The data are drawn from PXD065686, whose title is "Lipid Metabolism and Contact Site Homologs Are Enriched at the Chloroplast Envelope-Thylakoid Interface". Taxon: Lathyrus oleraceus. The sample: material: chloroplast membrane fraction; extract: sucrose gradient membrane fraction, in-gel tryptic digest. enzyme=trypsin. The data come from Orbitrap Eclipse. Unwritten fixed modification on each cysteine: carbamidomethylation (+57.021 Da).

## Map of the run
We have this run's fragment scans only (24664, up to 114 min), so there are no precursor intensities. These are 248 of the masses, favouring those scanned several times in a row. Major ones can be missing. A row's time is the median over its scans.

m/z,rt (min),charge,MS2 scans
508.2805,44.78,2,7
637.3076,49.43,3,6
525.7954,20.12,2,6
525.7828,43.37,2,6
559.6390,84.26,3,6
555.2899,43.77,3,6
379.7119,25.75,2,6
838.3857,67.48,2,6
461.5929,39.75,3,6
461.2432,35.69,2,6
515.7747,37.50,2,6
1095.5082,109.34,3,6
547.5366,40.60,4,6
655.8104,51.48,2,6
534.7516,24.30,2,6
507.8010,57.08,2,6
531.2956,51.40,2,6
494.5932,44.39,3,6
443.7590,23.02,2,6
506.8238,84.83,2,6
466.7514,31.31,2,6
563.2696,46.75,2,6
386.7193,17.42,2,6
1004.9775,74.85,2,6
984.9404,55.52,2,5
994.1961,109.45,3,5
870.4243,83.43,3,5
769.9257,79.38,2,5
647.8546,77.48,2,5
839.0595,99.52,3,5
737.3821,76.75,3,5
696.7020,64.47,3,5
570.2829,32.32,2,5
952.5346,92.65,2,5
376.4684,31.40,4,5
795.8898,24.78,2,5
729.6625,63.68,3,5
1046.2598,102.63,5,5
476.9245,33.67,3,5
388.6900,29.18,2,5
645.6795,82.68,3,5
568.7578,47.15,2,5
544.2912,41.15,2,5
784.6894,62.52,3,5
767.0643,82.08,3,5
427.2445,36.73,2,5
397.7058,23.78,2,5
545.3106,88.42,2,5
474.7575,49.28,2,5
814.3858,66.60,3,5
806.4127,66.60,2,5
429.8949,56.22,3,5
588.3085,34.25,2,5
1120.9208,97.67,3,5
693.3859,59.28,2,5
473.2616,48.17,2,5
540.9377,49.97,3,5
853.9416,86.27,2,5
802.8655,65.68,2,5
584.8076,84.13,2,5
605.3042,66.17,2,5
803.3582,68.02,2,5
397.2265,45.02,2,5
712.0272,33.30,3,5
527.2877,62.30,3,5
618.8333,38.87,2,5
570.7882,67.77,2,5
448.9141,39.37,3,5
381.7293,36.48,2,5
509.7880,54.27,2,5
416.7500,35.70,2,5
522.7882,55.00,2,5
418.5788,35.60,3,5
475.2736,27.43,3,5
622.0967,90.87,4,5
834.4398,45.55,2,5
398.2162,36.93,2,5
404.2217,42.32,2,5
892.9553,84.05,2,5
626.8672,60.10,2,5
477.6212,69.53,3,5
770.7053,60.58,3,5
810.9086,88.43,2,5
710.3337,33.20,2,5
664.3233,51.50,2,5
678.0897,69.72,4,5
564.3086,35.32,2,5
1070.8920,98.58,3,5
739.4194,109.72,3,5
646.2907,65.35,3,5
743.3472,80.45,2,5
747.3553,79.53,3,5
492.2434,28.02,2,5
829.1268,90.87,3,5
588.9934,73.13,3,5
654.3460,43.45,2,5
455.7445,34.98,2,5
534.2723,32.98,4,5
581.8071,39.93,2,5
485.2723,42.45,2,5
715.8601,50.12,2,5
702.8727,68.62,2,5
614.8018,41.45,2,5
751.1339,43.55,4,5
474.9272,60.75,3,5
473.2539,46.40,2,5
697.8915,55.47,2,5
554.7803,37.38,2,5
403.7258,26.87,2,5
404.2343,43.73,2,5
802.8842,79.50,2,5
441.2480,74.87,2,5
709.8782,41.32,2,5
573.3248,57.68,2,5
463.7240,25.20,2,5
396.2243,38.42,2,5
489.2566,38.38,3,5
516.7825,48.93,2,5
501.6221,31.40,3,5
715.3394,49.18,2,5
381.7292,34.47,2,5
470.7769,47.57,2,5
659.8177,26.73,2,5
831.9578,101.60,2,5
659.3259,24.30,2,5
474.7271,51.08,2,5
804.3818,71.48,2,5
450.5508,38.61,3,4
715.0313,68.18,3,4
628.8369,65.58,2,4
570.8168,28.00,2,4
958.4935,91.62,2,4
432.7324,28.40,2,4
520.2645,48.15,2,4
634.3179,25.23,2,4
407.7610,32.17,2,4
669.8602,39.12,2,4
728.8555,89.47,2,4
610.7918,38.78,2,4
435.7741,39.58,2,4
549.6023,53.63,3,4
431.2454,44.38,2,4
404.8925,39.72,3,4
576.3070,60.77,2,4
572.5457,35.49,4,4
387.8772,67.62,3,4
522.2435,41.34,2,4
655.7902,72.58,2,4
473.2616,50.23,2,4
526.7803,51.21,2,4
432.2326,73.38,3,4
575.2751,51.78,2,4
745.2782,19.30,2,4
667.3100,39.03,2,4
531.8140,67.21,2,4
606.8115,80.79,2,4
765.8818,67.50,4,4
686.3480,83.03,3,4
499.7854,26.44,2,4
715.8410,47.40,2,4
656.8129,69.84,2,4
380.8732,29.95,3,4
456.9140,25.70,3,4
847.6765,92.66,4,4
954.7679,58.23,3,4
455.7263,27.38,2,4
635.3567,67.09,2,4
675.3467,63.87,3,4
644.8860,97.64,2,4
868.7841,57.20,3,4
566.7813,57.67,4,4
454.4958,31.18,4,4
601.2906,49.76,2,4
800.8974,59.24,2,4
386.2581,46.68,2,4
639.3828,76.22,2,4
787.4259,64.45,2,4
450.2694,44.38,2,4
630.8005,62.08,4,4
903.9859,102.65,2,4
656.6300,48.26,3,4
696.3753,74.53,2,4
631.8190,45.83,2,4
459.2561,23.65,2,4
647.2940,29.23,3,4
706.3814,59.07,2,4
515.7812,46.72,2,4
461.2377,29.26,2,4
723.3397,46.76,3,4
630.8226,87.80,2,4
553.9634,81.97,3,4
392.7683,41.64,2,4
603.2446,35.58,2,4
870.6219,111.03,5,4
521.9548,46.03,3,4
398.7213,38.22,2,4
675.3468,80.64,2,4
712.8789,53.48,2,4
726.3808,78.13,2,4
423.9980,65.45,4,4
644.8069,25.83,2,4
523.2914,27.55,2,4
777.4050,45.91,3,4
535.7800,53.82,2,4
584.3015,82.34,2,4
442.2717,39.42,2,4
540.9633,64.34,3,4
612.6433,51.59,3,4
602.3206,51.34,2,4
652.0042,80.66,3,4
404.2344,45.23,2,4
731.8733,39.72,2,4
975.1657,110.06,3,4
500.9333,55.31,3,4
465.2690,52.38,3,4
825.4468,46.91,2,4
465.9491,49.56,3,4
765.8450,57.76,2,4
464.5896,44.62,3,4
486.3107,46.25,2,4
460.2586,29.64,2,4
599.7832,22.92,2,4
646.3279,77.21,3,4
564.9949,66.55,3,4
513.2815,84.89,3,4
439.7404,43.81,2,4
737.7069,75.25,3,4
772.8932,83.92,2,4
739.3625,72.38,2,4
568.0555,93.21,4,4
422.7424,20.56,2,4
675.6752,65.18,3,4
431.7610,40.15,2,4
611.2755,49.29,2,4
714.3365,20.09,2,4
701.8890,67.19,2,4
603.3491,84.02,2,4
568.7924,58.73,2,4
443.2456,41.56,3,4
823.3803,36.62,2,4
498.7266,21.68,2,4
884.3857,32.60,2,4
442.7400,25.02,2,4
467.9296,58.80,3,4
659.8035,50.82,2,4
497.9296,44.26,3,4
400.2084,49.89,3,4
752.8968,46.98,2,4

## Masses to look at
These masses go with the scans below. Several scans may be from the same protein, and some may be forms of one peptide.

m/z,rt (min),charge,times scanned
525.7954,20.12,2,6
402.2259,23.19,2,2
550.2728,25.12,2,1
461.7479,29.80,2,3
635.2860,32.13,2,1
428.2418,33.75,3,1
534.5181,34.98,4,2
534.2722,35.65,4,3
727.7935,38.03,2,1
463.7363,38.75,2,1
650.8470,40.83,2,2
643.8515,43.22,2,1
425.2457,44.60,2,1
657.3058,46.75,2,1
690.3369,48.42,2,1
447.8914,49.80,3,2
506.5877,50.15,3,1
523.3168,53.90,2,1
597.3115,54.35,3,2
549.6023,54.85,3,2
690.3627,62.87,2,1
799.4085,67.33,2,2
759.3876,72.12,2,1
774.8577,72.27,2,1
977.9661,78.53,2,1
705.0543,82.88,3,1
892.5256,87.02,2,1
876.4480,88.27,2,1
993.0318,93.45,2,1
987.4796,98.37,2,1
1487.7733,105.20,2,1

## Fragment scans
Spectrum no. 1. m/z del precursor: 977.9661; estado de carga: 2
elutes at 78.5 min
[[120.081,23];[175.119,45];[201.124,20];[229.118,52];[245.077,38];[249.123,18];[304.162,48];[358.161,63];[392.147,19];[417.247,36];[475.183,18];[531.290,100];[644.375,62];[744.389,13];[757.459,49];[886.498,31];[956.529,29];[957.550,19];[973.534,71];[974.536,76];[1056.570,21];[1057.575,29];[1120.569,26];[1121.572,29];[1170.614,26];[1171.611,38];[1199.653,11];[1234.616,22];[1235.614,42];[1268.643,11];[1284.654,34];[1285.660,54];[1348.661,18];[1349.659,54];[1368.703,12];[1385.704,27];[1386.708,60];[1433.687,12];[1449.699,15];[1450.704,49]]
Interpretation: IDEFTNNM[+15.9949]SELLNIER isolated at M+1, 99%
Source protein: DNA-binding protein SMUBP-2 (KIW84_063217, A0A9D4W8C7)
Assigned peaks: 175.119 = y1; 304.162 = y2; 417.247 = y3; 531.290 = y4; 644.375 = y5; 757.459 = y6; 886.498 = y7; 973.534 = y8; 1120.569 = y9; 1234.616 = y10; 1348.661 = y11; 1449.699 = y12; 229.118 = b2; 358.161 = b3; 1056.570 = y9-CH4SO; 1170.614 = y10-CH4SO; 1284.654 = y11-CH4SO; 1385.704 = y12-CH4SO; 201.124 = a2; 245.077 = int DE; 249.123 = int FT; 392.147 = int DEF; 120.081 = immonium F; 974.536 = y8 13C; 1057.575 = y9-CH4SO 13C; 1121.572 = y9 13C; 1171.611 = y10-CH4SO 13C; 1235.614 = y10 13C; 1285.660 = y11-CH4SO 13C; 1349.659 = y11 13C; 1386.708 = y12-CH4SO 13C; 1450.704 = y12 13C

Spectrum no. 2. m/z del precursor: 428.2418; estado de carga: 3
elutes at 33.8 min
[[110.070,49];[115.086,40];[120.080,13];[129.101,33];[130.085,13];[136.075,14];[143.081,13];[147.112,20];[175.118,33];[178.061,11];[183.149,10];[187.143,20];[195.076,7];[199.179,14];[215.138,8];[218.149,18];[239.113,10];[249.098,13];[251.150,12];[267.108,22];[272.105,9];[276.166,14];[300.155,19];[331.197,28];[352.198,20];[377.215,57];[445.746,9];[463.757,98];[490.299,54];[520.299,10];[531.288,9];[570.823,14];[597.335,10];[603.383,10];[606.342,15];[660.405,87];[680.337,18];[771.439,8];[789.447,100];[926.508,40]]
Interpretation: AATLHEGILTTR, 99%
Source protein: DNA-binding protein SMUBP-2 (KIW84_063217, A0A9D4W8C7)
Assigned peaks: 175.118 = y1; 276.166 = y2; 377.215 = y3; 490.299 = y4; 603.383 = y5; 660.405 = y6; 789.447 = y7; 926.508 = y8; 463.757 = y8^2+; 520.299 = y9^2+; 570.823 = y10^2+; 606.342 = y11^2+; 143.081 = b2; 680.337 = b7; 771.439 = y7-H2O; 597.335 = y11-H2O^2+; 115.086 = a2; 187.143 = int TL-CO; 215.138 = int TL; 239.113 = int HE-CO; 249.098 = int HE-H2O; 251.150 = int LH; 267.108 = int HE; 300.155 = int EGI; 352.198 = int TLH; 110.070 = immonium H

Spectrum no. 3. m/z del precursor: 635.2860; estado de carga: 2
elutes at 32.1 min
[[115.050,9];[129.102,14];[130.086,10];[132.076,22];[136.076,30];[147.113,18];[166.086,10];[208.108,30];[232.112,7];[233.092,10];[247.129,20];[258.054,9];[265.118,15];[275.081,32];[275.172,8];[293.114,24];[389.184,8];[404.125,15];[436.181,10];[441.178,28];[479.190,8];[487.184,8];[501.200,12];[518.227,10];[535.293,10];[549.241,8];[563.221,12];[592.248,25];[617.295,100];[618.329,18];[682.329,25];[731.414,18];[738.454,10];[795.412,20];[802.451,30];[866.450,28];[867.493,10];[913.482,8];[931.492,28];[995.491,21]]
Interpretation: NCEALM[+15.9949]M[+15.9949]LQK, 99%
Source protein: DNA-binding protein SMUBP-2 (KIW84_063217, A0A9D4W8C7)
Assigned peaks: 147.113 = y1; 275.172 = y2; 535.293 = y4; 682.329 = y5; 795.412 = y6; 866.450 = y7; 995.491 = y8; 275.081 = b2; 404.125 = b3; 129.102 = y1-H2O; 130.086 = y1-NH3; 618.329 = y5-CH4SO; 731.414 = y6-CH4SO; 802.451 = y7-CH4SO; 931.492 = y8-CH4SO; 258.054 = b2-NH3; 389.184 = int M[+15.9949]LQ

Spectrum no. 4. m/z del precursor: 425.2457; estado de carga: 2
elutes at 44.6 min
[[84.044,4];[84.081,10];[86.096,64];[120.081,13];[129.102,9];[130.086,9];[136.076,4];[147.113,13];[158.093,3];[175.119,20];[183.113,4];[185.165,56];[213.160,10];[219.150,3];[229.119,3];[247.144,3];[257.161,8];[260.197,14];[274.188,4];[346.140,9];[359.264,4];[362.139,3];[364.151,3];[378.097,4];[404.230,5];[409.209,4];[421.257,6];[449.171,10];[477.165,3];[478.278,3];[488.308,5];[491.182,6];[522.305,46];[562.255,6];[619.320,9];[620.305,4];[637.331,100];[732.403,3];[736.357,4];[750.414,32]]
Interpretation: VLDTFVR, 99%
Source protein: allantoinase (KIW84_015483, A0A9D5H0T8)
Assigned peaks: 175.119 = y1; 274.188 = y2; 421.257 = y3; 522.305 = y4; 637.331 = y5; 750.414 = y6; 213.160 = b2; 158.093 = y1-NH3; 257.161 = y2-NH3; 404.230 = y3-NH3; 619.320 = y5-H2O; 620.305 = y5-NH3; 732.403 = y6-H2O; 185.165 = a2; 219.150 = int FV-CO; 229.119 = int LD; 247.144 = int FV; 346.140 = int DTF-H2O; 364.151 = int DTF; 86.096 = immonium L/I; 120.081 = immonium F

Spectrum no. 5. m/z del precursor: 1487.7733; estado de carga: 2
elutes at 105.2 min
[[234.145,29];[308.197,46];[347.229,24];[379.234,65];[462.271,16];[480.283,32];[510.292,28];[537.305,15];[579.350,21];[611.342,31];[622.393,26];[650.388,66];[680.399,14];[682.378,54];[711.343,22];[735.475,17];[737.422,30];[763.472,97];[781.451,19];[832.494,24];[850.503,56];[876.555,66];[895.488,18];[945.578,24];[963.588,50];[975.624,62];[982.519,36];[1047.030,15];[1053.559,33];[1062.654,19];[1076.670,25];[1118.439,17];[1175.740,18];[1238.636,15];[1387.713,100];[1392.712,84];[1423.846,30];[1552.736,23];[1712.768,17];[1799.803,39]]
Interpretation: LSPPLATGLILVSCCPGGQASNVATYISK, 99%
Source protein: Sodium/pyruvate cotransporter bass2 (KIW84_041444, A0A9D5ALA9)
Assigned peaks: 234.145 = y2; 347.229 = y3; 510.292 = y4; 611.342 = y5; 682.378 = y6; 781.451 = y7; 895.488 = y8; 982.519 = y9; 1053.559 = y10; 1238.636 = y12; 1392.712 = y14; 1552.736 = y15; 1712.768 = y16; 1799.803 = y17; 1387.713 = y27^2+; 579.350 = b6; 680.399 = b7; 737.422 = b8; 850.503 = b9; 963.588 = b10; 1076.670 = b11; 1175.740 = b12; 832.494 = b9-H2O; 945.578 = b10-H2O; 308.197 = int PPL; 379.234 = int PPLA; 480.283 = int PPLAT; 537.305 = int PPLATG

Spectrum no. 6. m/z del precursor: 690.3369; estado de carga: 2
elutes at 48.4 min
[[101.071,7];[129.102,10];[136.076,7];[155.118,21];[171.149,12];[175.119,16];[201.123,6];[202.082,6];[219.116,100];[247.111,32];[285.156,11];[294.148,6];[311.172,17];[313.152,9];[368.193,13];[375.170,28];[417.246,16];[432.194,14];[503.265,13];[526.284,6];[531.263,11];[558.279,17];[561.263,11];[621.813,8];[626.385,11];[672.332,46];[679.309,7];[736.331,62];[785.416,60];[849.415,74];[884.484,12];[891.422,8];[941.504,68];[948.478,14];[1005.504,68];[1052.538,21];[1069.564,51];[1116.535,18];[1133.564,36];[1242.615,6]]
Interpretation: M[+15.9949]VQGVLGM[+15.9949]DIER, 99%
Source protein: DNA-binding protein SMUBP-2 (KIW84_063217, A0A9D4W8C7)
Assigned peaks: 175.119 = y1; 417.246 = y3; 679.309 = y5; 736.331 = y6; 849.415 = y7; 948.478 = y8; 1005.504 = y9; 1133.564 = y10; 247.111 = b2; 375.170 = b3; 432.194 = b4; 531.263 = b5; 672.332 = y6-CH4SO; 785.416 = y7-CH4SO; 884.484 = y8-CH4SO; 941.504 = y9-CH4SO; 1069.564 = y10-CH4SO; 1116.535 = y10-NH3; 558.279 = y10-H2O^2+; 311.172 = b3-CH4SO; 368.193 = b4-CH4SO; 219.116 = a2; 503.265 = a5; 285.156 = int VQG; 101.071 = immonium Q

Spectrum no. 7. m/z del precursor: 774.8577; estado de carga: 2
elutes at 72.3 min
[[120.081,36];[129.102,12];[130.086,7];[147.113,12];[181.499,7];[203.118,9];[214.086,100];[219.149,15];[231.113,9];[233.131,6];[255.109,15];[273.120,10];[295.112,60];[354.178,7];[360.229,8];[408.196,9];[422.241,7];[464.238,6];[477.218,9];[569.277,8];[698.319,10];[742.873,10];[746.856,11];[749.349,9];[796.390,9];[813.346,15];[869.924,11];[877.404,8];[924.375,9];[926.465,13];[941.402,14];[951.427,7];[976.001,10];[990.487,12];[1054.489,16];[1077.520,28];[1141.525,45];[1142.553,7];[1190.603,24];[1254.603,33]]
Interpretation: FM[+15.9949]ISLQDEM[+15.9949]FQK, 99%
Source protein: Protein translocase subunit SecA (KIW84_052581, A0A9D5AFF7)
Assigned peaks: 147.113 = y1; 422.241 = y3; 569.277 = y4; 698.319 = y5; 813.346 = y6; 941.402 = y7; 1054.489 = y8; 1141.525 = y9; 1254.603 = y10; 295.112 = b2; 408.196 = b3; 129.102 = y1-H2O; 130.086 = y1-NH3; 749.349 = y6-CH4SO; 877.404 = y7-CH4SO; 924.375 = y7-NH3; 990.487 = y8-CH4SO; 1077.520 = y9-CH4SO; 1190.603 = y10-CH4SO; 231.113 = b2-CH4SO; 477.218 = b4-H2O; 120.081 = immonium F

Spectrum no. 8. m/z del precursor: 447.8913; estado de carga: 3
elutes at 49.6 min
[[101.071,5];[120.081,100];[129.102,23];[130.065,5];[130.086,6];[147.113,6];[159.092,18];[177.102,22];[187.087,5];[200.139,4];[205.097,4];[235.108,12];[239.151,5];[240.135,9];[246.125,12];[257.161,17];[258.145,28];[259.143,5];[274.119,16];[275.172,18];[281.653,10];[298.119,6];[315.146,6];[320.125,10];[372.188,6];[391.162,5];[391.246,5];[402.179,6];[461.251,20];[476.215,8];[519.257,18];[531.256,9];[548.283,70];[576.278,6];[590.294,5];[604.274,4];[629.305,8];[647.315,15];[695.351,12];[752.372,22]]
Interpretation: AKDFGAGFSWQK, 99%
Source protein: NAD(P)-binding domain-containing protein (KIW84_075688, A0A9D4ZZT6)
Assigned peaks: 147.113 = y1; 275.172 = y2; 461.251 = y3; 548.283 = y4; 695.351 = y5; 752.372 = y6; 200.139 = b2; 519.257 = b5; 590.294 = b6; 647.315 = b7; 129.102 = y1-H2O; 130.086 = y1-NH3; 257.161 = y2-H2O; 258.145 = y2-NH3; 531.256 = y4-NH3; 629.305 = b7-H2O; 177.102 = int FG-CO; 205.097 = int FG; 235.108 = int FS; 246.125 = int SW-CO; 274.119 = int SW; 315.146 = int WQ; 320.125 = int DFG; 391.162 = int DFGA; 402.179 = int SWQ; 101.071 = immonium Q; 120.081 = immonium F; 159.092 = immonium W

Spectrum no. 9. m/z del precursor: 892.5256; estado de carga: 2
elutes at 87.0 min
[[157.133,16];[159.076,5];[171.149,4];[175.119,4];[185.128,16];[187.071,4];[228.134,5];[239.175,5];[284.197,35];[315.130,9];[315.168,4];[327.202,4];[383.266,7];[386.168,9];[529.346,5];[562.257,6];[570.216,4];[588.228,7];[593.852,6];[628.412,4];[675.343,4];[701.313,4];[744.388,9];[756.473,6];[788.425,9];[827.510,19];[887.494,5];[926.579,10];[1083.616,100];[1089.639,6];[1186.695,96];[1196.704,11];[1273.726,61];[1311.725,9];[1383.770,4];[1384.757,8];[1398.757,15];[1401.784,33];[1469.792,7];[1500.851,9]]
Interpretation: AIVVQSPYVAQVQLLR, 99%
Source protein: DNA-binding protein SMUBP-2 (KIW84_063217, A0A9D4W8C7)
Assigned peaks: 175.119 = y1; 529.346 = y4; 628.412 = y5; 756.473 = y6; 827.510 = y7; 926.579 = y8; 1089.639 = y9; 1186.695 = y10; 593.852 = y10^2+; 1273.726 = y11; 1401.784 = y12; 1500.851 = y13; 185.128 = b2; 284.197 = b3; 383.266 = b4; 1383.770 = b13; 1384.757 = y12-NH3; 157.133 = a2; 228.134 = int VQ; 315.168 = int VQS; 327.202 = int VVQ
Likely interfering peptide: DAQASDIPVVLIENSGR, charge 2, m/z 892.46; its peaks: 187.071 = b2; 315.130 = b3; 386.168 = b4; 562.257 = y5; 588.228 = b6; 675.343 = y6; 701.313 = b7; 788.425 = y7; 887.494 = y8; 1083.616 = y10; 1196.704 = y11; 1311.725 = y12; 1398.757 = y13; 1469.792 = y14

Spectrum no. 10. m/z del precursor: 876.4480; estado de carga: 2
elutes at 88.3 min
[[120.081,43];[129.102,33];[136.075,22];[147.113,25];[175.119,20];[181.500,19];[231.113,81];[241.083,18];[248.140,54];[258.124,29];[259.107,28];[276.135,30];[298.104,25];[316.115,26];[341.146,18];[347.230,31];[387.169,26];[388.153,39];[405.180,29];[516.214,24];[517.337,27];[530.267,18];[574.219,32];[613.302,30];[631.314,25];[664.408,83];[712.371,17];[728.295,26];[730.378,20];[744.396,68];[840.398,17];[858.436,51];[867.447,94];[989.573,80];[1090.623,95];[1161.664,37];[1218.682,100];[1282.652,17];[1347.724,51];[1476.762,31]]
Interpretation: QFEEGATLPDFGLTVK, 99%
Source protein: ATG8-interacting protein 1 (KIW84_033597, A0A9D4XWB6)
Assigned peaks: 147.113 = y1; 347.230 = y3; 517.337 = y5; 664.408 = y6; 989.573 = y9; 1090.623 = y10; 1161.664 = y11; 1218.682 = y12; 1347.724 = y13; 1476.762 = y14; 276.135 = b2; 405.180 = b3; 129.102 = y1-H2O; 730.378 = y14-NH3^2+; 258.124 = b2-H2O; 259.107 = b2-NH3; 387.169 = b3-H2O; 388.153 = b3-NH3; 516.214 = b4-H2O; 574.219 = b5-NH3; 248.140 = a2; 867.447 = p-H2O^2+; 298.104 = int EEG-H2O; 316.115 = int EEG; 530.267 = int PDFGL; 631.314 = int PDFGLT; 120.081 = immonium F

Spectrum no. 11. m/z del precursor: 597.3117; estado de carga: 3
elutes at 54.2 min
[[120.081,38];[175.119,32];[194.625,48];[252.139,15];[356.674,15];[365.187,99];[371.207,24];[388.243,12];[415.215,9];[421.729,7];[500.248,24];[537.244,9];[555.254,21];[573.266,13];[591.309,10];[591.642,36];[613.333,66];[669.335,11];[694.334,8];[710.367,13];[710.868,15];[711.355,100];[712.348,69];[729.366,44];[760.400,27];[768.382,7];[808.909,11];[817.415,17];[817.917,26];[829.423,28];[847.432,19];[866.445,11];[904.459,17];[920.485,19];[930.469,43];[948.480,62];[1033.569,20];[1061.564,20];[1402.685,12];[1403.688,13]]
Interpretation: RVDELFSTIPEDGRR, 99%
Source protein: NAD(P)-binding domain-containing protein (KIW84_075688, A0A9D4ZZT6)
Assigned peaks: 175.119 = y1; 388.243 = y3; 194.625 = y3^2+; 252.139 = y4^2+; 729.366 = y6; 365.187 = y6^2+; 421.729 = y7^2+; 710.367 = y12^2+; 817.415 = y14^2+; 371.207 = b3; 500.248 = b4; 613.333 = b5; 760.400 = b6; 847.432 = b7; 948.480 = b8; 1061.564 = b9; 1402.685 = b12; 711.355 = y6-H2O; 356.674 = y6-NH3^2+; 808.909 = y14-NH3^2+; 120.081 = b2-NH3^2+; 829.423 = b7-H2O; 415.215 = b7-H2O^2+; 930.469 = b8-H2O; 920.485 = a8; 1033.569 = a9; 591.309 = p-H2O^3+; 591.642 = p-NH3^3+; 555.254 = int PEDGR; 710.868 = y12^2+ 13C; 817.917 = y14^2+ 13C; 1403.688 = b12 13C

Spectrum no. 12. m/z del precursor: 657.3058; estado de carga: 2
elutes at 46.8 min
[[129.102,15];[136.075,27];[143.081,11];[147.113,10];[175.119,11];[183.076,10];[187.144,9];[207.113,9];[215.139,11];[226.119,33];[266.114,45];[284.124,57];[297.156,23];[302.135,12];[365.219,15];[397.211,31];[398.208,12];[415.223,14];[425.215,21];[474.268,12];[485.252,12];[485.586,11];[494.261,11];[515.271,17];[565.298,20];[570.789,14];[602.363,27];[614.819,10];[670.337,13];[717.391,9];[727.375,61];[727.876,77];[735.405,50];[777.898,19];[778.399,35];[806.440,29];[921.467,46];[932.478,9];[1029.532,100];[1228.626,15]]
Interpretation: ASSM[+15.9949]DAGLAEFAK, 99%
Source protein: Protein high chlorophyll fluorescent 107 (KIW84_040863, A0A9D4X9Z0)
Assigned peaks: 147.113 = y1; 365.219 = y3; 494.261 = y4; 565.298 = y5; 735.405 = y7; 806.440 = y8; 921.467 = y9; 129.102 = y1-H2O; 717.391 = y7-H2O

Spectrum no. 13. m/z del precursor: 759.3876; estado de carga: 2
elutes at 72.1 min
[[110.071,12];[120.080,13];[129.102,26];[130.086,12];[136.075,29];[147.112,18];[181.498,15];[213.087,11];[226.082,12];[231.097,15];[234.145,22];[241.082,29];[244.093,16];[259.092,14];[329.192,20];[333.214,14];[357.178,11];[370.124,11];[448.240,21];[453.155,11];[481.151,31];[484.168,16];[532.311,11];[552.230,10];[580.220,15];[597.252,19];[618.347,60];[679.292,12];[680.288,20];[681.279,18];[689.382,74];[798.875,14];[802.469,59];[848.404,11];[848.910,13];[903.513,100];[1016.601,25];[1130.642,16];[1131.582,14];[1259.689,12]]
Interpretation: EEENLTLAGLDVSK, 99%
Source protein: ATG8-interacting protein 1 (KIW84_033597, A0A9D4XWB6)
Assigned peaks: 147.112 = y1; 234.145 = y2; 333.214 = y3; 448.240 = y4; 618.347 = y6; 689.382 = y7; 802.469 = y8; 903.513 = y9; 1016.601 = y10; 1130.642 = y11; 1259.689 = y12; 259.092 = b2; 129.102 = y1-H2O; 130.086 = y1-NH3; 241.082 = b2-H2O; 370.124 = b3-H2O; 484.168 = b4-H2O; 597.252 = b5-H2O; 231.097 = a2; 226.082 = int EN-H2O; 244.093 = int EN; 357.178 = int ENL

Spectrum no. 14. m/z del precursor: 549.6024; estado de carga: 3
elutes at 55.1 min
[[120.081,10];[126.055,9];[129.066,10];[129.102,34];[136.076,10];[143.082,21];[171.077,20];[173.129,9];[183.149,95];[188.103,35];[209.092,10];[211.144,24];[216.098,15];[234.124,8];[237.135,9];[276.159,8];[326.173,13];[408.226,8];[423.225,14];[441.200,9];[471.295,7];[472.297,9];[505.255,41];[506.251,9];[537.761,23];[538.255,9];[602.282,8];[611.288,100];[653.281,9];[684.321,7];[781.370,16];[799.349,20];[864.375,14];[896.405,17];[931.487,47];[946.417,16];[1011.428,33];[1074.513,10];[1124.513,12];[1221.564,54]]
Interpretation: NTPIPIDDKDDFKE, 99%
Source protein: Sodium/pyruvate cotransporter bass2 (KIW84_041444, A0A9D5ALA9)
Assigned peaks: 276.159 = y2; 423.225 = y3; 538.255 = y4; 653.281 = y5; 781.370 = y6; 896.405 = y7; 1011.428 = y8; 1124.513 = y9; 1221.564 = y10; 611.288 = y10^2+; 216.098 = b2; 602.282 = y10-H2O^2+; 408.226 = b4-H2O; 188.103 = a2; 183.149 = int PI-CO; 211.144 = int PI; 326.173 = int PID; 441.200 = int PIDD; 684.321 = int PIDDKD; 120.081 = immonium F

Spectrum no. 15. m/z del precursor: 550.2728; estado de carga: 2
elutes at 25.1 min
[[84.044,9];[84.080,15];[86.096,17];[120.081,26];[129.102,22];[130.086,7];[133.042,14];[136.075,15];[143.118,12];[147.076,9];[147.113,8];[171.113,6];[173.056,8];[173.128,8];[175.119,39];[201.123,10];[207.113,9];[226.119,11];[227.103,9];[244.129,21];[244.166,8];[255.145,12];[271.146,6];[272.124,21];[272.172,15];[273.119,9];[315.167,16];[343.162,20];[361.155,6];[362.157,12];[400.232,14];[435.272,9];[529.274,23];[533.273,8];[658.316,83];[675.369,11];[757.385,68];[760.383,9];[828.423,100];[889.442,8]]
Interpretation: N[+0.9840]GVAVEEQPR, 98%
Source protein: DNA-binding protein SMUBP-2 (KIW84_063217, A0A9D4W8C7)
Assigned peaks: 175.119 = y1; 272.172 = y2; 400.232 = y3; 529.274 = y4; 658.316 = y5; 757.385 = y6; 828.423 = y7; 173.056 = b2; 272.124 = b3; 343.162 = b4; 255.145 = y2-NH3; 244.129 = a3; 315.167 = a4; 143.118 = int VA-CO; 171.113 = int VA; 226.119 = int QP; 84.044 = immonium E-H2O

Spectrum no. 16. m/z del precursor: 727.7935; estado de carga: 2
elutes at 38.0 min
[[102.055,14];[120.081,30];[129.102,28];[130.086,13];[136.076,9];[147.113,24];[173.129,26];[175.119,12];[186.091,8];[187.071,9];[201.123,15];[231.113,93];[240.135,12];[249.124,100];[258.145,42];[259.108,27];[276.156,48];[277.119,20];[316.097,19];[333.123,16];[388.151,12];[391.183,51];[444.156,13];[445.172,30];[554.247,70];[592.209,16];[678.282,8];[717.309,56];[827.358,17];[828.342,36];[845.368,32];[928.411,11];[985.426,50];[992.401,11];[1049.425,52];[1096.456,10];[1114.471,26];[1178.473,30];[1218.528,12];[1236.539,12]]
Interpretation: EFEGM[+15.9949]QYYDEK, 99%
Source protein: ATG8-interacting protein 1 (KIW84_033597, A0A9D4XWB6)
Assigned peaks: 147.113 = y1; 276.156 = y2; 391.183 = y3; 554.247 = y4; 717.309 = y5; 845.368 = y6; 992.401 = y7; 1049.425 = y8; 1178.473 = y9; 277.119 = b2; 129.102 = y1-H2O; 130.086 = y1-NH3; 258.145 = y2-H2O; 827.358 = y6-H2O; 828.342 = y6-NH3; 928.411 = y7-CH4SO; 985.426 = y8-CH4SO; 1114.471 = y9-CH4SO; 259.108 = b2-H2O; 388.151 = b3-H2O; 445.172 = b4-H2O; 592.209 = b5-H2O; 102.055 = a1; 249.124 = a2; 187.071 = int EG; 333.123 = int GM[+15.9949]Q; 120.081 = immonium F; 136.076 = immonium Y

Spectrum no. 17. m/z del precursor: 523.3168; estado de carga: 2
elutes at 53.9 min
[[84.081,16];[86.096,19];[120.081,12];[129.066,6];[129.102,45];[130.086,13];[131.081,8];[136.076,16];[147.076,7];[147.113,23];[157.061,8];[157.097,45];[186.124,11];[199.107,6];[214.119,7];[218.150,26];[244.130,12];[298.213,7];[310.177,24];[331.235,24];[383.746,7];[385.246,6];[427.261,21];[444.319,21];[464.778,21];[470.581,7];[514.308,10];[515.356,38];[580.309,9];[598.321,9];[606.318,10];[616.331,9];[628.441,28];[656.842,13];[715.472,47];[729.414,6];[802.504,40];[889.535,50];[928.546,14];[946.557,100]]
Interpretation: VGSSSLALLAK, 99%
Source protein: Protein translocase subunit SecA (KIW84_052581, A0A9D5AFF7)
Assigned peaks: 147.113 = y1; 218.150 = y2; 331.235 = y3; 444.319 = y4; 515.356 = y5; 628.441 = y6; 715.472 = y7; 802.504 = y8; 889.535 = y9; 946.557 = y10; 157.097 = b2; 244.130 = b3; 130.086 = y1-NH3; 928.546 = y10-H2O; 464.778 = y10-H2O^2+; 129.102 = a2; 514.308 = p-H2O^2+; 298.213 = int LAL; 385.246 = int SLAL; 84.081 = immonium K-NH3; 86.096 = immonium L/I

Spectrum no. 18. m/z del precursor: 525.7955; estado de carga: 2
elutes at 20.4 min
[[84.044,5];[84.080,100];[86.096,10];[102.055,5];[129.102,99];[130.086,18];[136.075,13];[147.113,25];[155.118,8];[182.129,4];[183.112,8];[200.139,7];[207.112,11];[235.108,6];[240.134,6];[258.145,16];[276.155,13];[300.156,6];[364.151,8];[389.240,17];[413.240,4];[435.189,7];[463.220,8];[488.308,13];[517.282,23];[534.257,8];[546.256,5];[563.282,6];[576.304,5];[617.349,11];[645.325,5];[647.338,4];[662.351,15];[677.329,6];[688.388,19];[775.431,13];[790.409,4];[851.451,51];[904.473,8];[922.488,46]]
Interpretation: KAYAEVLEK, 99%
Source protein: NAD(P)-binding domain-containing protein (KIW84_075688, A0A9D4ZZT6)
Assigned peaks: 147.113 = y1; 276.155 = y2; 389.240 = y3; 488.308 = y4; 617.349 = y5; 688.388 = y6; 851.451 = y7; 922.488 = y8; 200.139 = b2; 563.282 = b5; 662.351 = b6; 775.431 = b7; 904.473 = b8; 129.102 = y1-H2O; 130.086 = y1-NH3; 258.145 = y2-H2O; 182.129 = b2-H2O; 183.112 = b2-NH3; 546.256 = b5-NH3; 645.325 = b6-NH3; 517.282 = p-NH3^2+; 207.112 = int AY-CO; 235.108 = int AY; 300.156 = int AEV; 364.151 = int YAE; 413.240 = int AEVL; 435.189 = int AYAE; 463.220 = int YAEV; 84.044 = immonium E-H2O; 84.080 = immonium K-NH3; 86.096 = immonium L/I; 102.055 = immonium E; 136.075 = immonium Y

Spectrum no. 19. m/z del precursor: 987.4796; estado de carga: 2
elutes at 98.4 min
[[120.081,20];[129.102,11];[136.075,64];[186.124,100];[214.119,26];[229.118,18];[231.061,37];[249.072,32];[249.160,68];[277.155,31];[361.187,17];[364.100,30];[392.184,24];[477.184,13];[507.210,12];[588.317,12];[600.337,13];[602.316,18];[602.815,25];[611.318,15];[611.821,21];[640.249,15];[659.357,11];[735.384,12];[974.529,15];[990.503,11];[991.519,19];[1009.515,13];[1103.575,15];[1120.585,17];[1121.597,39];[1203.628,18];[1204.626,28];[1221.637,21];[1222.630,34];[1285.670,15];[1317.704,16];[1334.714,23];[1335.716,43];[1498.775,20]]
Interpretation: NVFGGLFKQETIYIDDD, 99%
Source protein: NAD(P)-binding domain-containing protein (KIW84_075688, A0A9D4ZZT6)
Assigned peaks: 249.072 = y2; 364.100 = y3; 477.184 = y4; 640.249 = y5; 214.119 = b2; 361.187 = b3; 588.317 = b6; 735.384 = b7; 1120.585 = b10; 1221.637 = b11; 611.318 = b11^2+; 1334.714 = b12; 231.061 = y2-H2O; 1203.628 = b11-H2O; 602.316 = b11-H2O^2+; 186.124 = a2; 229.118 = int ID; 249.160 = int IY-CO; 277.155 = int IY; 392.184 = int YID; 507.210 = int YIDD; 120.081 = immonium F; 136.075 = immonium Y; 602.815 = b11-H2O^2+ 13C; 611.821 = b11^2+ 13C

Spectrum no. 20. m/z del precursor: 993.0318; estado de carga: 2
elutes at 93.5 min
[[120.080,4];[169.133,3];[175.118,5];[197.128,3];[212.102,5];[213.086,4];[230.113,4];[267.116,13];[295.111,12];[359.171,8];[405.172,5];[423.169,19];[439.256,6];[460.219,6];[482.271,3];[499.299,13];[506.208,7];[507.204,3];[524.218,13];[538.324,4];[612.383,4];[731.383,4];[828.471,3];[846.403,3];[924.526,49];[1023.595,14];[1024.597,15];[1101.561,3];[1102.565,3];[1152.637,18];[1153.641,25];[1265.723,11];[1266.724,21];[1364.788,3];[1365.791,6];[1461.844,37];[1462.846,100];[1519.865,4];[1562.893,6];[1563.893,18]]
Interpretation: M[+15.9949]FQTPVIEVPTNLPNIR, 99%
Source protein: Protein translocase subunit SecA (KIW84_052581, A0A9D5AFF7)
Assigned peaks: 175.118 = y1; 499.299 = y4; 612.383 = y5; 924.526 = y8; 1023.595 = y9; 1152.637 = y10; 1265.723 = y11; 1364.788 = y12; 1461.844 = y13; 1562.893 = y14; 295.111 = b2; 423.169 = b3; 524.218 = b4; 482.271 = y4-NH3; 359.171 = b3-CH4SO; 460.219 = b4-CH4SO; 506.208 = b4-H2O; 267.116 = a2; 169.133 = int PV-CO; 197.128 = int PV; 212.102 = int PN; 230.113 = int QT; 439.256 = int PVIE; 538.324 = int PVIEV; 120.080 = immonium F; 1024.597 = y9 13C; 1153.641 = y10 13C

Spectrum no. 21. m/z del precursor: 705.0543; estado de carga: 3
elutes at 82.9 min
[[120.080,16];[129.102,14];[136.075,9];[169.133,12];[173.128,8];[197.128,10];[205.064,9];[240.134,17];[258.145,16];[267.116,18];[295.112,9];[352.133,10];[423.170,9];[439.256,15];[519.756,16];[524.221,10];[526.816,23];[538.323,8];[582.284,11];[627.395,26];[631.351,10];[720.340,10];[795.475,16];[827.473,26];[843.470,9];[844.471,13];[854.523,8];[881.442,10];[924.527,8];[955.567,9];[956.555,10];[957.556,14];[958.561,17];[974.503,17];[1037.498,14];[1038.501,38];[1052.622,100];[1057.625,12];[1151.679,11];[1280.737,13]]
Relative to scan 20, this peptide measures about 128.09 Da heavier. Recurring here: that scan's b2, b3 and b4. Moved by the same mass: scan 20's y4 to 627.395 (y5 here), y8 to 1052.622 (y9 here), y10 to 1280.737 (y11 here).
Interpretation: M[+15.9949]FQTPVIEVPTNLPNIRK, 99%
Source protein: Protein translocase subunit SecA (KIW84_052581, A0A9D5AFF7)
Assigned peaks: 627.395 = y5; 854.523 = y7; 955.567 = y8; 1052.622 = y9; 526.816 = y9^2+; 1280.737 = y11; 795.475 = y14^2+; 295.112 = b2; 423.170 = b3; 524.221 = b4; 720.340 = b6; 129.102 = y1-H2O; 267.116 = a2; 169.133 = int PV-CO; 197.128 = int PV; 439.256 = int PVIE; 538.323 = int PVIEV; 120.080 = immonium F

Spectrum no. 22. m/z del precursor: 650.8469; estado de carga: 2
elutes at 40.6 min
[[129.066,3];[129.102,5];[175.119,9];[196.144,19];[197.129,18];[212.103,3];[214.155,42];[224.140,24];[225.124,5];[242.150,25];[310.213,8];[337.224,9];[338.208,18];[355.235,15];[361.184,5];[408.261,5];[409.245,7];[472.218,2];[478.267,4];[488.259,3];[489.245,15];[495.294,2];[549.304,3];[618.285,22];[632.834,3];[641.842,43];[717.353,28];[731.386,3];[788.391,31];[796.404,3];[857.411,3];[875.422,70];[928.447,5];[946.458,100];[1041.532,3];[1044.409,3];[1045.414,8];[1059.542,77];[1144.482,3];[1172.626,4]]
Interpretation: QLIASAVEQGER, 99%
Source protein: DNA-binding protein SMUBP-2 (KIW84_063217, A0A9D4W8C7)
Assigned peaks: 175.119 = y1; 361.184 = y3; 489.245 = y4; 618.285 = y5; 717.353 = y6; 788.391 = y7; 875.422 = y8; 946.458 = y9; 1059.542 = y10; 1172.626 = y11; 242.150 = b2; 355.235 = b3; 472.218 = y4-NH3; 857.411 = y8-H2O; 928.447 = y9-H2O; 1041.532 = y10-H2O; 224.140 = b2-H2O; 225.124 = b2-NH3; 337.224 = b3-H2O; 338.208 = b3-NH3; 408.261 = b4-H2O; 409.245 = b4-NH3; 495.294 = b5-H2O; 214.155 = a2; 641.842 = p-H2O^2+

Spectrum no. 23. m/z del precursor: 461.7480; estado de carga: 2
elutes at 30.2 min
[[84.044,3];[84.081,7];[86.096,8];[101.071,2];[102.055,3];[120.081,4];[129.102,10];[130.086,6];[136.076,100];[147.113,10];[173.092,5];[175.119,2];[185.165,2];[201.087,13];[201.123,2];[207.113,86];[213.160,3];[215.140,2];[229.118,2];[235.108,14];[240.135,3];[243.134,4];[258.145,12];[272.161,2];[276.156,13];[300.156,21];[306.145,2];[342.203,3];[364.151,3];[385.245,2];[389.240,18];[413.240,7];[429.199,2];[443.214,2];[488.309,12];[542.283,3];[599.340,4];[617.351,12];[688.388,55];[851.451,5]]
Compared with scan 18, this peptide measures about 128.09 Da lighter. The peaks in common include that scan's y1, y2, y3, y4, y5, y6 and y7.
Interpretation: AYAEVLEK, 99%
Source protein: NAD(P)-binding domain-containing protein (KIW84_075688, A0A9D4ZZT6)
Assigned peaks: 147.113 = y1; 276.156 = y2; 389.240 = y3; 488.309 = y4; 617.351 = y5; 688.388 = y6; 851.451 = y7; 235.108 = b2; 306.145 = b3; 129.102 = y1-H2O; 130.086 = y1-NH3; 258.145 = y2-H2O; 599.340 = y5-H2O; 207.113 = a2; 173.092 = int AE-CO; 185.165 = int VL-CO; 201.087 = int AE; 201.123 = int EV-CO; 213.160 = int VL; 215.140 = int LE-CO; 229.118 = int EV; 243.134 = int LE; 300.156 = int AEV; 342.203 = int EVL; 364.151 = int YAE; 413.240 = int AEVL; 84.044 = immonium E-H2O; 84.081 = immonium K-NH3; 86.096 = immonium L/I; 102.055 = immonium E; 136.076 = immonium Y

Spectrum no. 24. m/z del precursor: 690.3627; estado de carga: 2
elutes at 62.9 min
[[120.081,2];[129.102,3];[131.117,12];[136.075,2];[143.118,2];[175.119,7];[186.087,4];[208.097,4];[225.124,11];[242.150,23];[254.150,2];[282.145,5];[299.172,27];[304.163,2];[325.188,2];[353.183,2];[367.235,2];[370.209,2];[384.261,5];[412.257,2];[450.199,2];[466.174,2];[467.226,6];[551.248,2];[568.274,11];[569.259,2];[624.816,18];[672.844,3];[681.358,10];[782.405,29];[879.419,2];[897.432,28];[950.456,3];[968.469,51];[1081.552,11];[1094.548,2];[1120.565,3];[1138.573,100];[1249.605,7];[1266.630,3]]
Interpretation: IQGLADTLTYER, 99%
Source protein: DNA-binding protein SMUBP-2 (KIW84_063217, A0A9D4W8C7)
Assigned peaks: 175.119 = y1; 304.163 = y2; 467.226 = y3; 568.274 = y4; 681.358 = y5; 782.405 = y6; 897.432 = y7; 968.469 = y8; 1081.552 = y9; 1138.573 = y10; 1266.630 = y11; 242.150 = b2; 299.172 = b3; 412.257 = b4; 450.199 = y3-NH3; 551.248 = y4-NH3; 879.419 = y7-H2O; 950.456 = y8-H2O; 1120.565 = y10-H2O; 1249.605 = y11-NH3; 624.816 = y11-H2O^2+; 225.124 = b2-NH3; 282.145 = b3-NH3; 384.261 = a4; 186.087 = int QG; 370.209 = int QGLA; 136.075 = immonium Y

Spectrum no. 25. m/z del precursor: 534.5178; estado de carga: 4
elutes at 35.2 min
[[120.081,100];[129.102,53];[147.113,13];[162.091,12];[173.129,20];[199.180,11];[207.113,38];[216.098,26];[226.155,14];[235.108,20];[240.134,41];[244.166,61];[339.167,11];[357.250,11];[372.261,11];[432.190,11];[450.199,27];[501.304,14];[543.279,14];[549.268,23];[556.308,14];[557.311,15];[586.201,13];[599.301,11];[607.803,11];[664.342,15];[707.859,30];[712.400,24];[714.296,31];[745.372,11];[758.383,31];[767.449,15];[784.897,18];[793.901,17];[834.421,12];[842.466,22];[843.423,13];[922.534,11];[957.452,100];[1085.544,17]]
Interpretation: FSSQVATSIQ[+0.9840]KPDEDEKPK, 98%
Source protein: NAD(P)-binding domain-containing protein (KIW84_075688, A0A9D4ZZT6)
Assigned peaks: 147.113 = y1; 244.166 = y2; 372.261 = y3; 501.304 = y4; 745.372 = y6; 957.452 = y8; 1085.544 = y9; 543.279 = y9^2+; 607.803 = y10^2+; 664.342 = y11^2+; 707.859 = y12^2+; 758.383 = y13^2+; 793.901 = y14^2+; 235.108 = b2; 450.199 = b4; 549.268 = b5; 129.102 = y1-H2O; 226.155 = y2-H2O; 599.301 = y5-NH3; 784.897 = y14-H2O^2+; 834.421 = y15-H2O^2+; 432.190 = b4-H2O; 207.113 = a2; 216.098 = int SQ; 586.201 = int PDEDE; 714.296 = int PDEDEK; 120.081 = immonium F

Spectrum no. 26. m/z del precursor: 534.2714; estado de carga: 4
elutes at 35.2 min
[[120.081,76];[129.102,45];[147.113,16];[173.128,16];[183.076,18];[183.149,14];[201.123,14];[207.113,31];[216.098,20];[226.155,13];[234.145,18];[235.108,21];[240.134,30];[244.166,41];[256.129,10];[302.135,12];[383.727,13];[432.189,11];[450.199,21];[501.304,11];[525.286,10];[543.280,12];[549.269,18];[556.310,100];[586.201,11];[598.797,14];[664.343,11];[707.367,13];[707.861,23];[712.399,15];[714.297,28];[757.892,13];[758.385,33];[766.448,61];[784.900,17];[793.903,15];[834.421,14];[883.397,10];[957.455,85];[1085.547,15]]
Compared with scan 25, this peptide measures about 0.99 Da lighter. The peaks in common include scan 25's b4, b5, y1, y2, y4, y8, y9 and y9^2+. Moved by the same mass, divided by the ion's charge: that scan's y12^2+ to 707.367, y13^2+ to 757.892.
Interpretation: FSSQVATSIQKPDEDEKPK, 99%
Source protein: NAD(P)-binding domain-containing protein (KIW84_075688, A0A9D4ZZT6)
Assigned peaks: 147.113 = y1; 244.166 = y2; 501.304 = y4; 957.455 = y8; 1085.547 = y9; 543.280 = y9^2+; 707.367 = y12^2+; 757.892 = y13^2+; 235.108 = b2; 450.199 = b4; 549.269 = b5; 129.102 = y1-H2O; 226.155 = y2-H2O; 598.797 = y10-NH3^2+; 784.900 = y14-NH3^2+; 834.421 = y15-NH3^2+; 432.189 = b4-H2O; 207.113 = a2; 173.128 = int SI-CO; 201.123 = int SI; 216.098 = int SQ; 586.201 = int PDEDE; 714.297 = int PDEDEK; 120.081 = immonium F

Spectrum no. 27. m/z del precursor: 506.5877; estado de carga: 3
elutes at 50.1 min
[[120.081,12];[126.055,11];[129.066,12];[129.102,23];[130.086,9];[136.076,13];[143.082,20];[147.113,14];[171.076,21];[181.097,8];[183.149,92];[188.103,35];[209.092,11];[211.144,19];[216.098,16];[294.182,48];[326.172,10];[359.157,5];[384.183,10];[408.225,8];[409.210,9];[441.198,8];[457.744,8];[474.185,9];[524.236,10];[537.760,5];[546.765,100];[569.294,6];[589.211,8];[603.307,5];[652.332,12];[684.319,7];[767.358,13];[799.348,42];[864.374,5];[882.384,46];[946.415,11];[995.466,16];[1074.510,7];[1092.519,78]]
Against scan 14, the neutral mass is about 129.04 Da lighter. Shared peaks include scan 14's b2. Shifted by that mass: scan 14's y2 to 147.113 (y1 here), y3 to 294.182 (y2 here), y4 to 409.210 (y3 here), y5 to 524.236 (y4 here), y6 to 652.332 (y5 here).
Interpretation: NTPIPIDDKDDFK, 99%
Source protein: Sodium/pyruvate cotransporter bass2 (KIW84_041444, A0A9D5ALA9)
Assigned peaks: 147.113 = y1; 294.182 = y2; 409.210 = y3; 524.236 = y4; 652.332 = y5; 767.358 = y6; 384.183 = y6^2+; 882.384 = y7; 995.466 = y8; 1092.519 = y9; 546.765 = y9^2+; 603.307 = y10^2+; 216.098 = b2; 129.102 = y1-H2O; 130.086 = y1-NH3; 864.374 = y7-H2O; 1074.510 = y9-H2O; 537.760 = y9-H2O^2+; 408.225 = b4-H2O; 188.103 = a2; 183.149 = int PI-CO; 211.144 = int PI; 326.172 = int PID; 359.157 = int DDK; 441.198 = int PIDD; 474.185 = int DDKD; 569.294 = int PIDDK; 684.319 = int PIDDKD; 120.081 = immonium F

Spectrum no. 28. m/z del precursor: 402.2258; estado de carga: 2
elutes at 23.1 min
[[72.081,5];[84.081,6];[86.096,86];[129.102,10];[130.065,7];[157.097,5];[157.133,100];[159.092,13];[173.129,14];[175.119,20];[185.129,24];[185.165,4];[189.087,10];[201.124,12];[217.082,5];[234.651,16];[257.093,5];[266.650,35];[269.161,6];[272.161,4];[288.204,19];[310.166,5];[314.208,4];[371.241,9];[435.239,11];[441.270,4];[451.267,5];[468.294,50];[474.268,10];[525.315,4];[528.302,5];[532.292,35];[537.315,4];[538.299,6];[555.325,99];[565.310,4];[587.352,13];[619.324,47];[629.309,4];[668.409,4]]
Interpretation: ALSPM[+15.9949]IR, 99%
Source protein: ATG8-interacting protein 1 (KIW84_033597, A0A9D4XWB6)
Assigned peaks: 175.119 = y1; 288.204 = y2; 435.239 = y3; 532.292 = y4; 266.650 = y4^2+; 619.324 = y5; 310.166 = y5^2+; 185.129 = b2; 272.161 = b3; 371.241 = y3-CH4SO; 468.294 = y4-CH4SO; 234.651 = y4-CH4SO^2+; 555.325 = y5-CH4SO; 668.409 = y6-CH4SO; 157.133 = a2; 173.129 = int LS-CO; 201.124 = int LS; 86.096 = immonium L/I

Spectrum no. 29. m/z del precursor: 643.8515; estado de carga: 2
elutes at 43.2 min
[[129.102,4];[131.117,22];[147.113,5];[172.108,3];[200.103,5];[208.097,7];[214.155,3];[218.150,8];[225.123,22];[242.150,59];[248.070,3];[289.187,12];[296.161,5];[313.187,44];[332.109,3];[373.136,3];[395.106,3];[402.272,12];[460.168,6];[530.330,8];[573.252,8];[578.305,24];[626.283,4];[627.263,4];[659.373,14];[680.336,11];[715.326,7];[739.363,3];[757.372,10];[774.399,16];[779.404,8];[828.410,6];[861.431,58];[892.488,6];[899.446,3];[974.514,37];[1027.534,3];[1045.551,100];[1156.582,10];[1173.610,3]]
Interpretation: IQALSDEQLAAK, 99%
Source protein: Protein translocase subunit SecA (KIW84_052581, A0A9D5AFF7)
Assigned peaks: 147.113 = y1; 218.150 = y2; 289.187 = y3; 402.272 = y4; 530.330 = y5; 659.373 = y6; 774.399 = y7; 861.431 = y8; 974.514 = y9; 1045.551 = y10; 1173.610 = y11; 242.150 = b2; 313.187 = b3; 757.372 = b7; 129.102 = y1-H2O; 1027.534 = y10-H2O; 1156.582 = y11-NH3; 578.305 = y11-H2O^2+; 225.123 = b2-NH3; 296.161 = b3-NH3; 739.363 = b7-H2O; 214.155 = a2; 172.108 = int QA-CO; 200.103 = int QA; 332.109 = int SDE; 373.136 = int DEQ; 460.168 = int SDEQ

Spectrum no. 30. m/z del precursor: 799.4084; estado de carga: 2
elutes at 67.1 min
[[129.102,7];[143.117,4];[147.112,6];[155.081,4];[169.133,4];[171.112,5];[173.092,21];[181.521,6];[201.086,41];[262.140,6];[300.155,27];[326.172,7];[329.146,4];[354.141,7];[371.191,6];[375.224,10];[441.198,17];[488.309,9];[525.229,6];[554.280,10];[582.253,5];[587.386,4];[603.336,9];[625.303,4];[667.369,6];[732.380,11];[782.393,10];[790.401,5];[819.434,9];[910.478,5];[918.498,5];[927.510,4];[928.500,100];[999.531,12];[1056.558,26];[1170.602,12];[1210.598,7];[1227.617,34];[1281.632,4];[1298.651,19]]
Interpretation: AEVAGNGAPVEDILN[+0.9840]K, 99%
Source protein: NAD(P)-binding domain-containing protein (KIW84_075688, A0A9D4ZZT6)
Assigned peaks: 147.112 = y1; 262.140 = y2; 375.224 = y3; 488.309 = y4; 603.336 = y5; 732.380 = y6; 928.500 = y8; 999.531 = y9; 1056.558 = y10; 1170.602 = y11; 1227.617 = y12; 1298.651 = y13; 201.086 = b2; 300.155 = b3; 371.191 = b4; 129.102 = y1-H2O; 910.478 = y8-H2O; 1210.598 = y12-NH3; 1281.632 = y13-NH3; 525.229 = b6-NH3; 582.253 = b7-NH3; 173.092 = a2; 790.401 = p-H2O^2+; 143.117 = int VA-CO; 171.112 = int VA; 326.172 = int PVE; 441.198 = int PVED; 554.280 = int PVEDI; 667.369 = int PVEDIL

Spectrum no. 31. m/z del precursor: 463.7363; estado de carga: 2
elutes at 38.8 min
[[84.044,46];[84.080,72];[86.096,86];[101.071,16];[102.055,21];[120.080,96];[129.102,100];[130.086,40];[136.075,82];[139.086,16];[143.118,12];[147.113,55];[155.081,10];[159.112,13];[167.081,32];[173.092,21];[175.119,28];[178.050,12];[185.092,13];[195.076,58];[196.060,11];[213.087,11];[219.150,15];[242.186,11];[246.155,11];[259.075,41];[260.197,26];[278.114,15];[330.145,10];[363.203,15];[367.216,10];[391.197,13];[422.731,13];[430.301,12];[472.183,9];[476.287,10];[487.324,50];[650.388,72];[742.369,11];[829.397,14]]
Interpretation: EM[+15.9949]YGGLLK, 99%
Source protein: DNA-binding protein SMUBP-2 (KIW84_063217, A0A9D4W8C7)
Assigned peaks: 147.113 = y1; 260.197 = y2; 430.301 = y4; 487.324 = y5; 650.388 = y6; 129.102 = y1-H2O; 130.086 = y1-NH3; 242.186 = y2-H2O; 213.087 = b2-CH4SO; 259.075 = b2-H2O; 102.055 = a1; 278.114 = int YGG; 391.197 = int YGGL; 84.044 = immonium E-H2O; 84.080 = immonium K-NH3; 86.096 = immonium L/I; 136.075 = immonium Y

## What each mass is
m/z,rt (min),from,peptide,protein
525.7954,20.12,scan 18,KAYAEVLEK,NAD(P)-binding domain-containing protein (A0A9D4ZZT6)
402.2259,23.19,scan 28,ALSPM[+15.9949]IR,ATG8-interacting protein 1 (A0A9D4XWB6)
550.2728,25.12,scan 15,N[+0.9840]GVAVEEQPR,DNA-binding protein SMUBP-2 (A0A9D4W8C7)
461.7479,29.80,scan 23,AYAEVLEK,NAD(P)-binding domain-containing protein (A0A9D4ZZT6)
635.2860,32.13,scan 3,NCEALM[+15.9949]M[+15.9949]LQK,DNA-binding protein SMUBP-2 (A0A9D4W8C7)
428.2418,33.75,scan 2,AATLHEGILTTR,DNA-binding protein SMUBP-2 (A0A9D4W8C7)
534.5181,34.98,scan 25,FSSQVATSIQ[+0.9840]KPDEDEKPK,NAD(P)-binding domain-containing protein (A0A9D4ZZT6)
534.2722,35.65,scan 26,FSSQVATSIQKPDEDEKPK,NAD(P)-binding domain-containing protein (A0A9D4ZZT6)
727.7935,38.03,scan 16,EFEGM[+15.9949]QYYDEK,ATG8-interacting protein 1 (A0A9D4XWB6)
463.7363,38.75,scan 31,EM[+15.9949]YGGLLK,DNA-binding protein SMUBP-2 (A0A9D4W8C7)
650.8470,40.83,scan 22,QLIASAVEQGER,DNA-binding protein SMUBP-2 (A0A9D4W8C7)
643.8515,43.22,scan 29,IQALSDEQLAAK,Protein translocase subunit SecA (A0A9D5AFF7)
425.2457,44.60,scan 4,VLDTFVR,allantoinase (A0A9D5H0T8)
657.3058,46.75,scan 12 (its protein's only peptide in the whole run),ASSM[+15.9949]DAGLAEFAK,Protein high chlorophyll fluorescent 107 (A0A9D4X9Z0) (rests on one peptide)
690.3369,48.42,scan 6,M[+15.9949]VQGVLGM[+15.9949]DIER,DNA-binding protein SMUBP-2 (A0A9D4W8C7)
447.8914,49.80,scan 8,AKDFGAGFSWQK,NAD(P)-binding domain-containing protein (A0A9D4ZZT6)
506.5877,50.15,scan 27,NTPIPIDDKDDFK,Sodium/pyruvate cotransporter bass2 (A0A9D5ALA9)
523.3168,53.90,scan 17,VGSSSLALLAK,Protein translocase subunit SecA (A0A9D5AFF7)
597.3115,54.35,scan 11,RVDELFSTIPEDGRR,NAD(P)-binding domain-containing protein (A0A9D4ZZT6)
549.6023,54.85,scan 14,NTPIPIDDKDDFKE,Sodium/pyruvate cotransporter bass2 (A0A9D5ALA9)
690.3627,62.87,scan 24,IQGLADTLTYER,DNA-binding protein SMUBP-2 (A0A9D4W8C7)
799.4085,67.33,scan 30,AEVAGNGAPVEDILN[+0.9840]K,NAD(P)-binding domain-containing protein (A0A9D4ZZT6)
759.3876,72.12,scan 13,EEENLTLAGLDVSK,ATG8-interacting protein 1 (A0A9D4XWB6)
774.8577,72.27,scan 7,FM[+15.9949]ISLQDEM[+15.9949]FQK,Protein translocase subunit SecA (A0A9D5AFF7)
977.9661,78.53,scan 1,IDEFTNNM[+15.9949]SELLNIER isolated at M+1,DNA-binding protein SMUBP-2 (A0A9D4W8C7)
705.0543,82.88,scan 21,M[+15.9949]FQTPVIEVPTNLPNIRK,Protein translocase subunit SecA (A0A9D5AFF7)
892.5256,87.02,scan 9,AIVVQSPYVAQVQLLR,DNA-binding protein SMUBP-2 (A0A9D4W8C7)
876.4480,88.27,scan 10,QFEEGATLPDFGLTVK,ATG8-interacting protein 1 (A0A9D4XWB6)
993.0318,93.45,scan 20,M[+15.9949]FQTPVIEVPTNLPNIR,Protein translocase subunit SecA (A0A9D5AFF7)
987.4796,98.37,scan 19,NVFGGLFKQETIYIDDD,NAD(P)-binding domain-containing protein (A0A9D4ZZT6)
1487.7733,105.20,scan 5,LSPPLATGLILVSCCPGGQASNVATYISK,Sodium/pyruvate cotransporter bass2 (A0A9D5ALA9)

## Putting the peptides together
- Scans 1, 2, 3, 6, 9, 15, 22, 24 and 31: 9 peptides of DNA-binding protein SMUBP-2 (KIW84_063217, A0A9D4W8C7). These scans cover residues 76-85, 240-251, 259-274, 413-434, 517-528, 714-725, 743-750 and 829-844 of its 956 residues.
- Scans 5, 14 and 27: 3 peptides of Sodium/pyruvate cotransporter bass2 (KIW84_041444, A0A9D5ALA9). These scans cover residues 192-220 and 403-416 of its 416 residues.
- Scans 7, 17, 20, 21 and 29: 5 peptides of Protein translocase subunit SecA (KIW84_052581, A0A9D5AFF7). These scans cover residues 142-153, 495-512, 652-662 and 779-790 of its 1099 residues.
- Scans 8, 11, 18, 19, 23, 25, 26 and 30: 7 peptides of NAD(P)-binding domain-containing protein (KIW84_075688, A0A9D4ZZT6). These scans cover residues 343-366, 392-438 and 487-503 of its 503 residues.
- Scans 10, 13, 16 and 28: 4 peptides of ATG8-interacting protein 1 (KIW84_033597, A0A9D4XWB6). These scans cover residues 177-201, 211-226 and 356-362 of its 386 residues.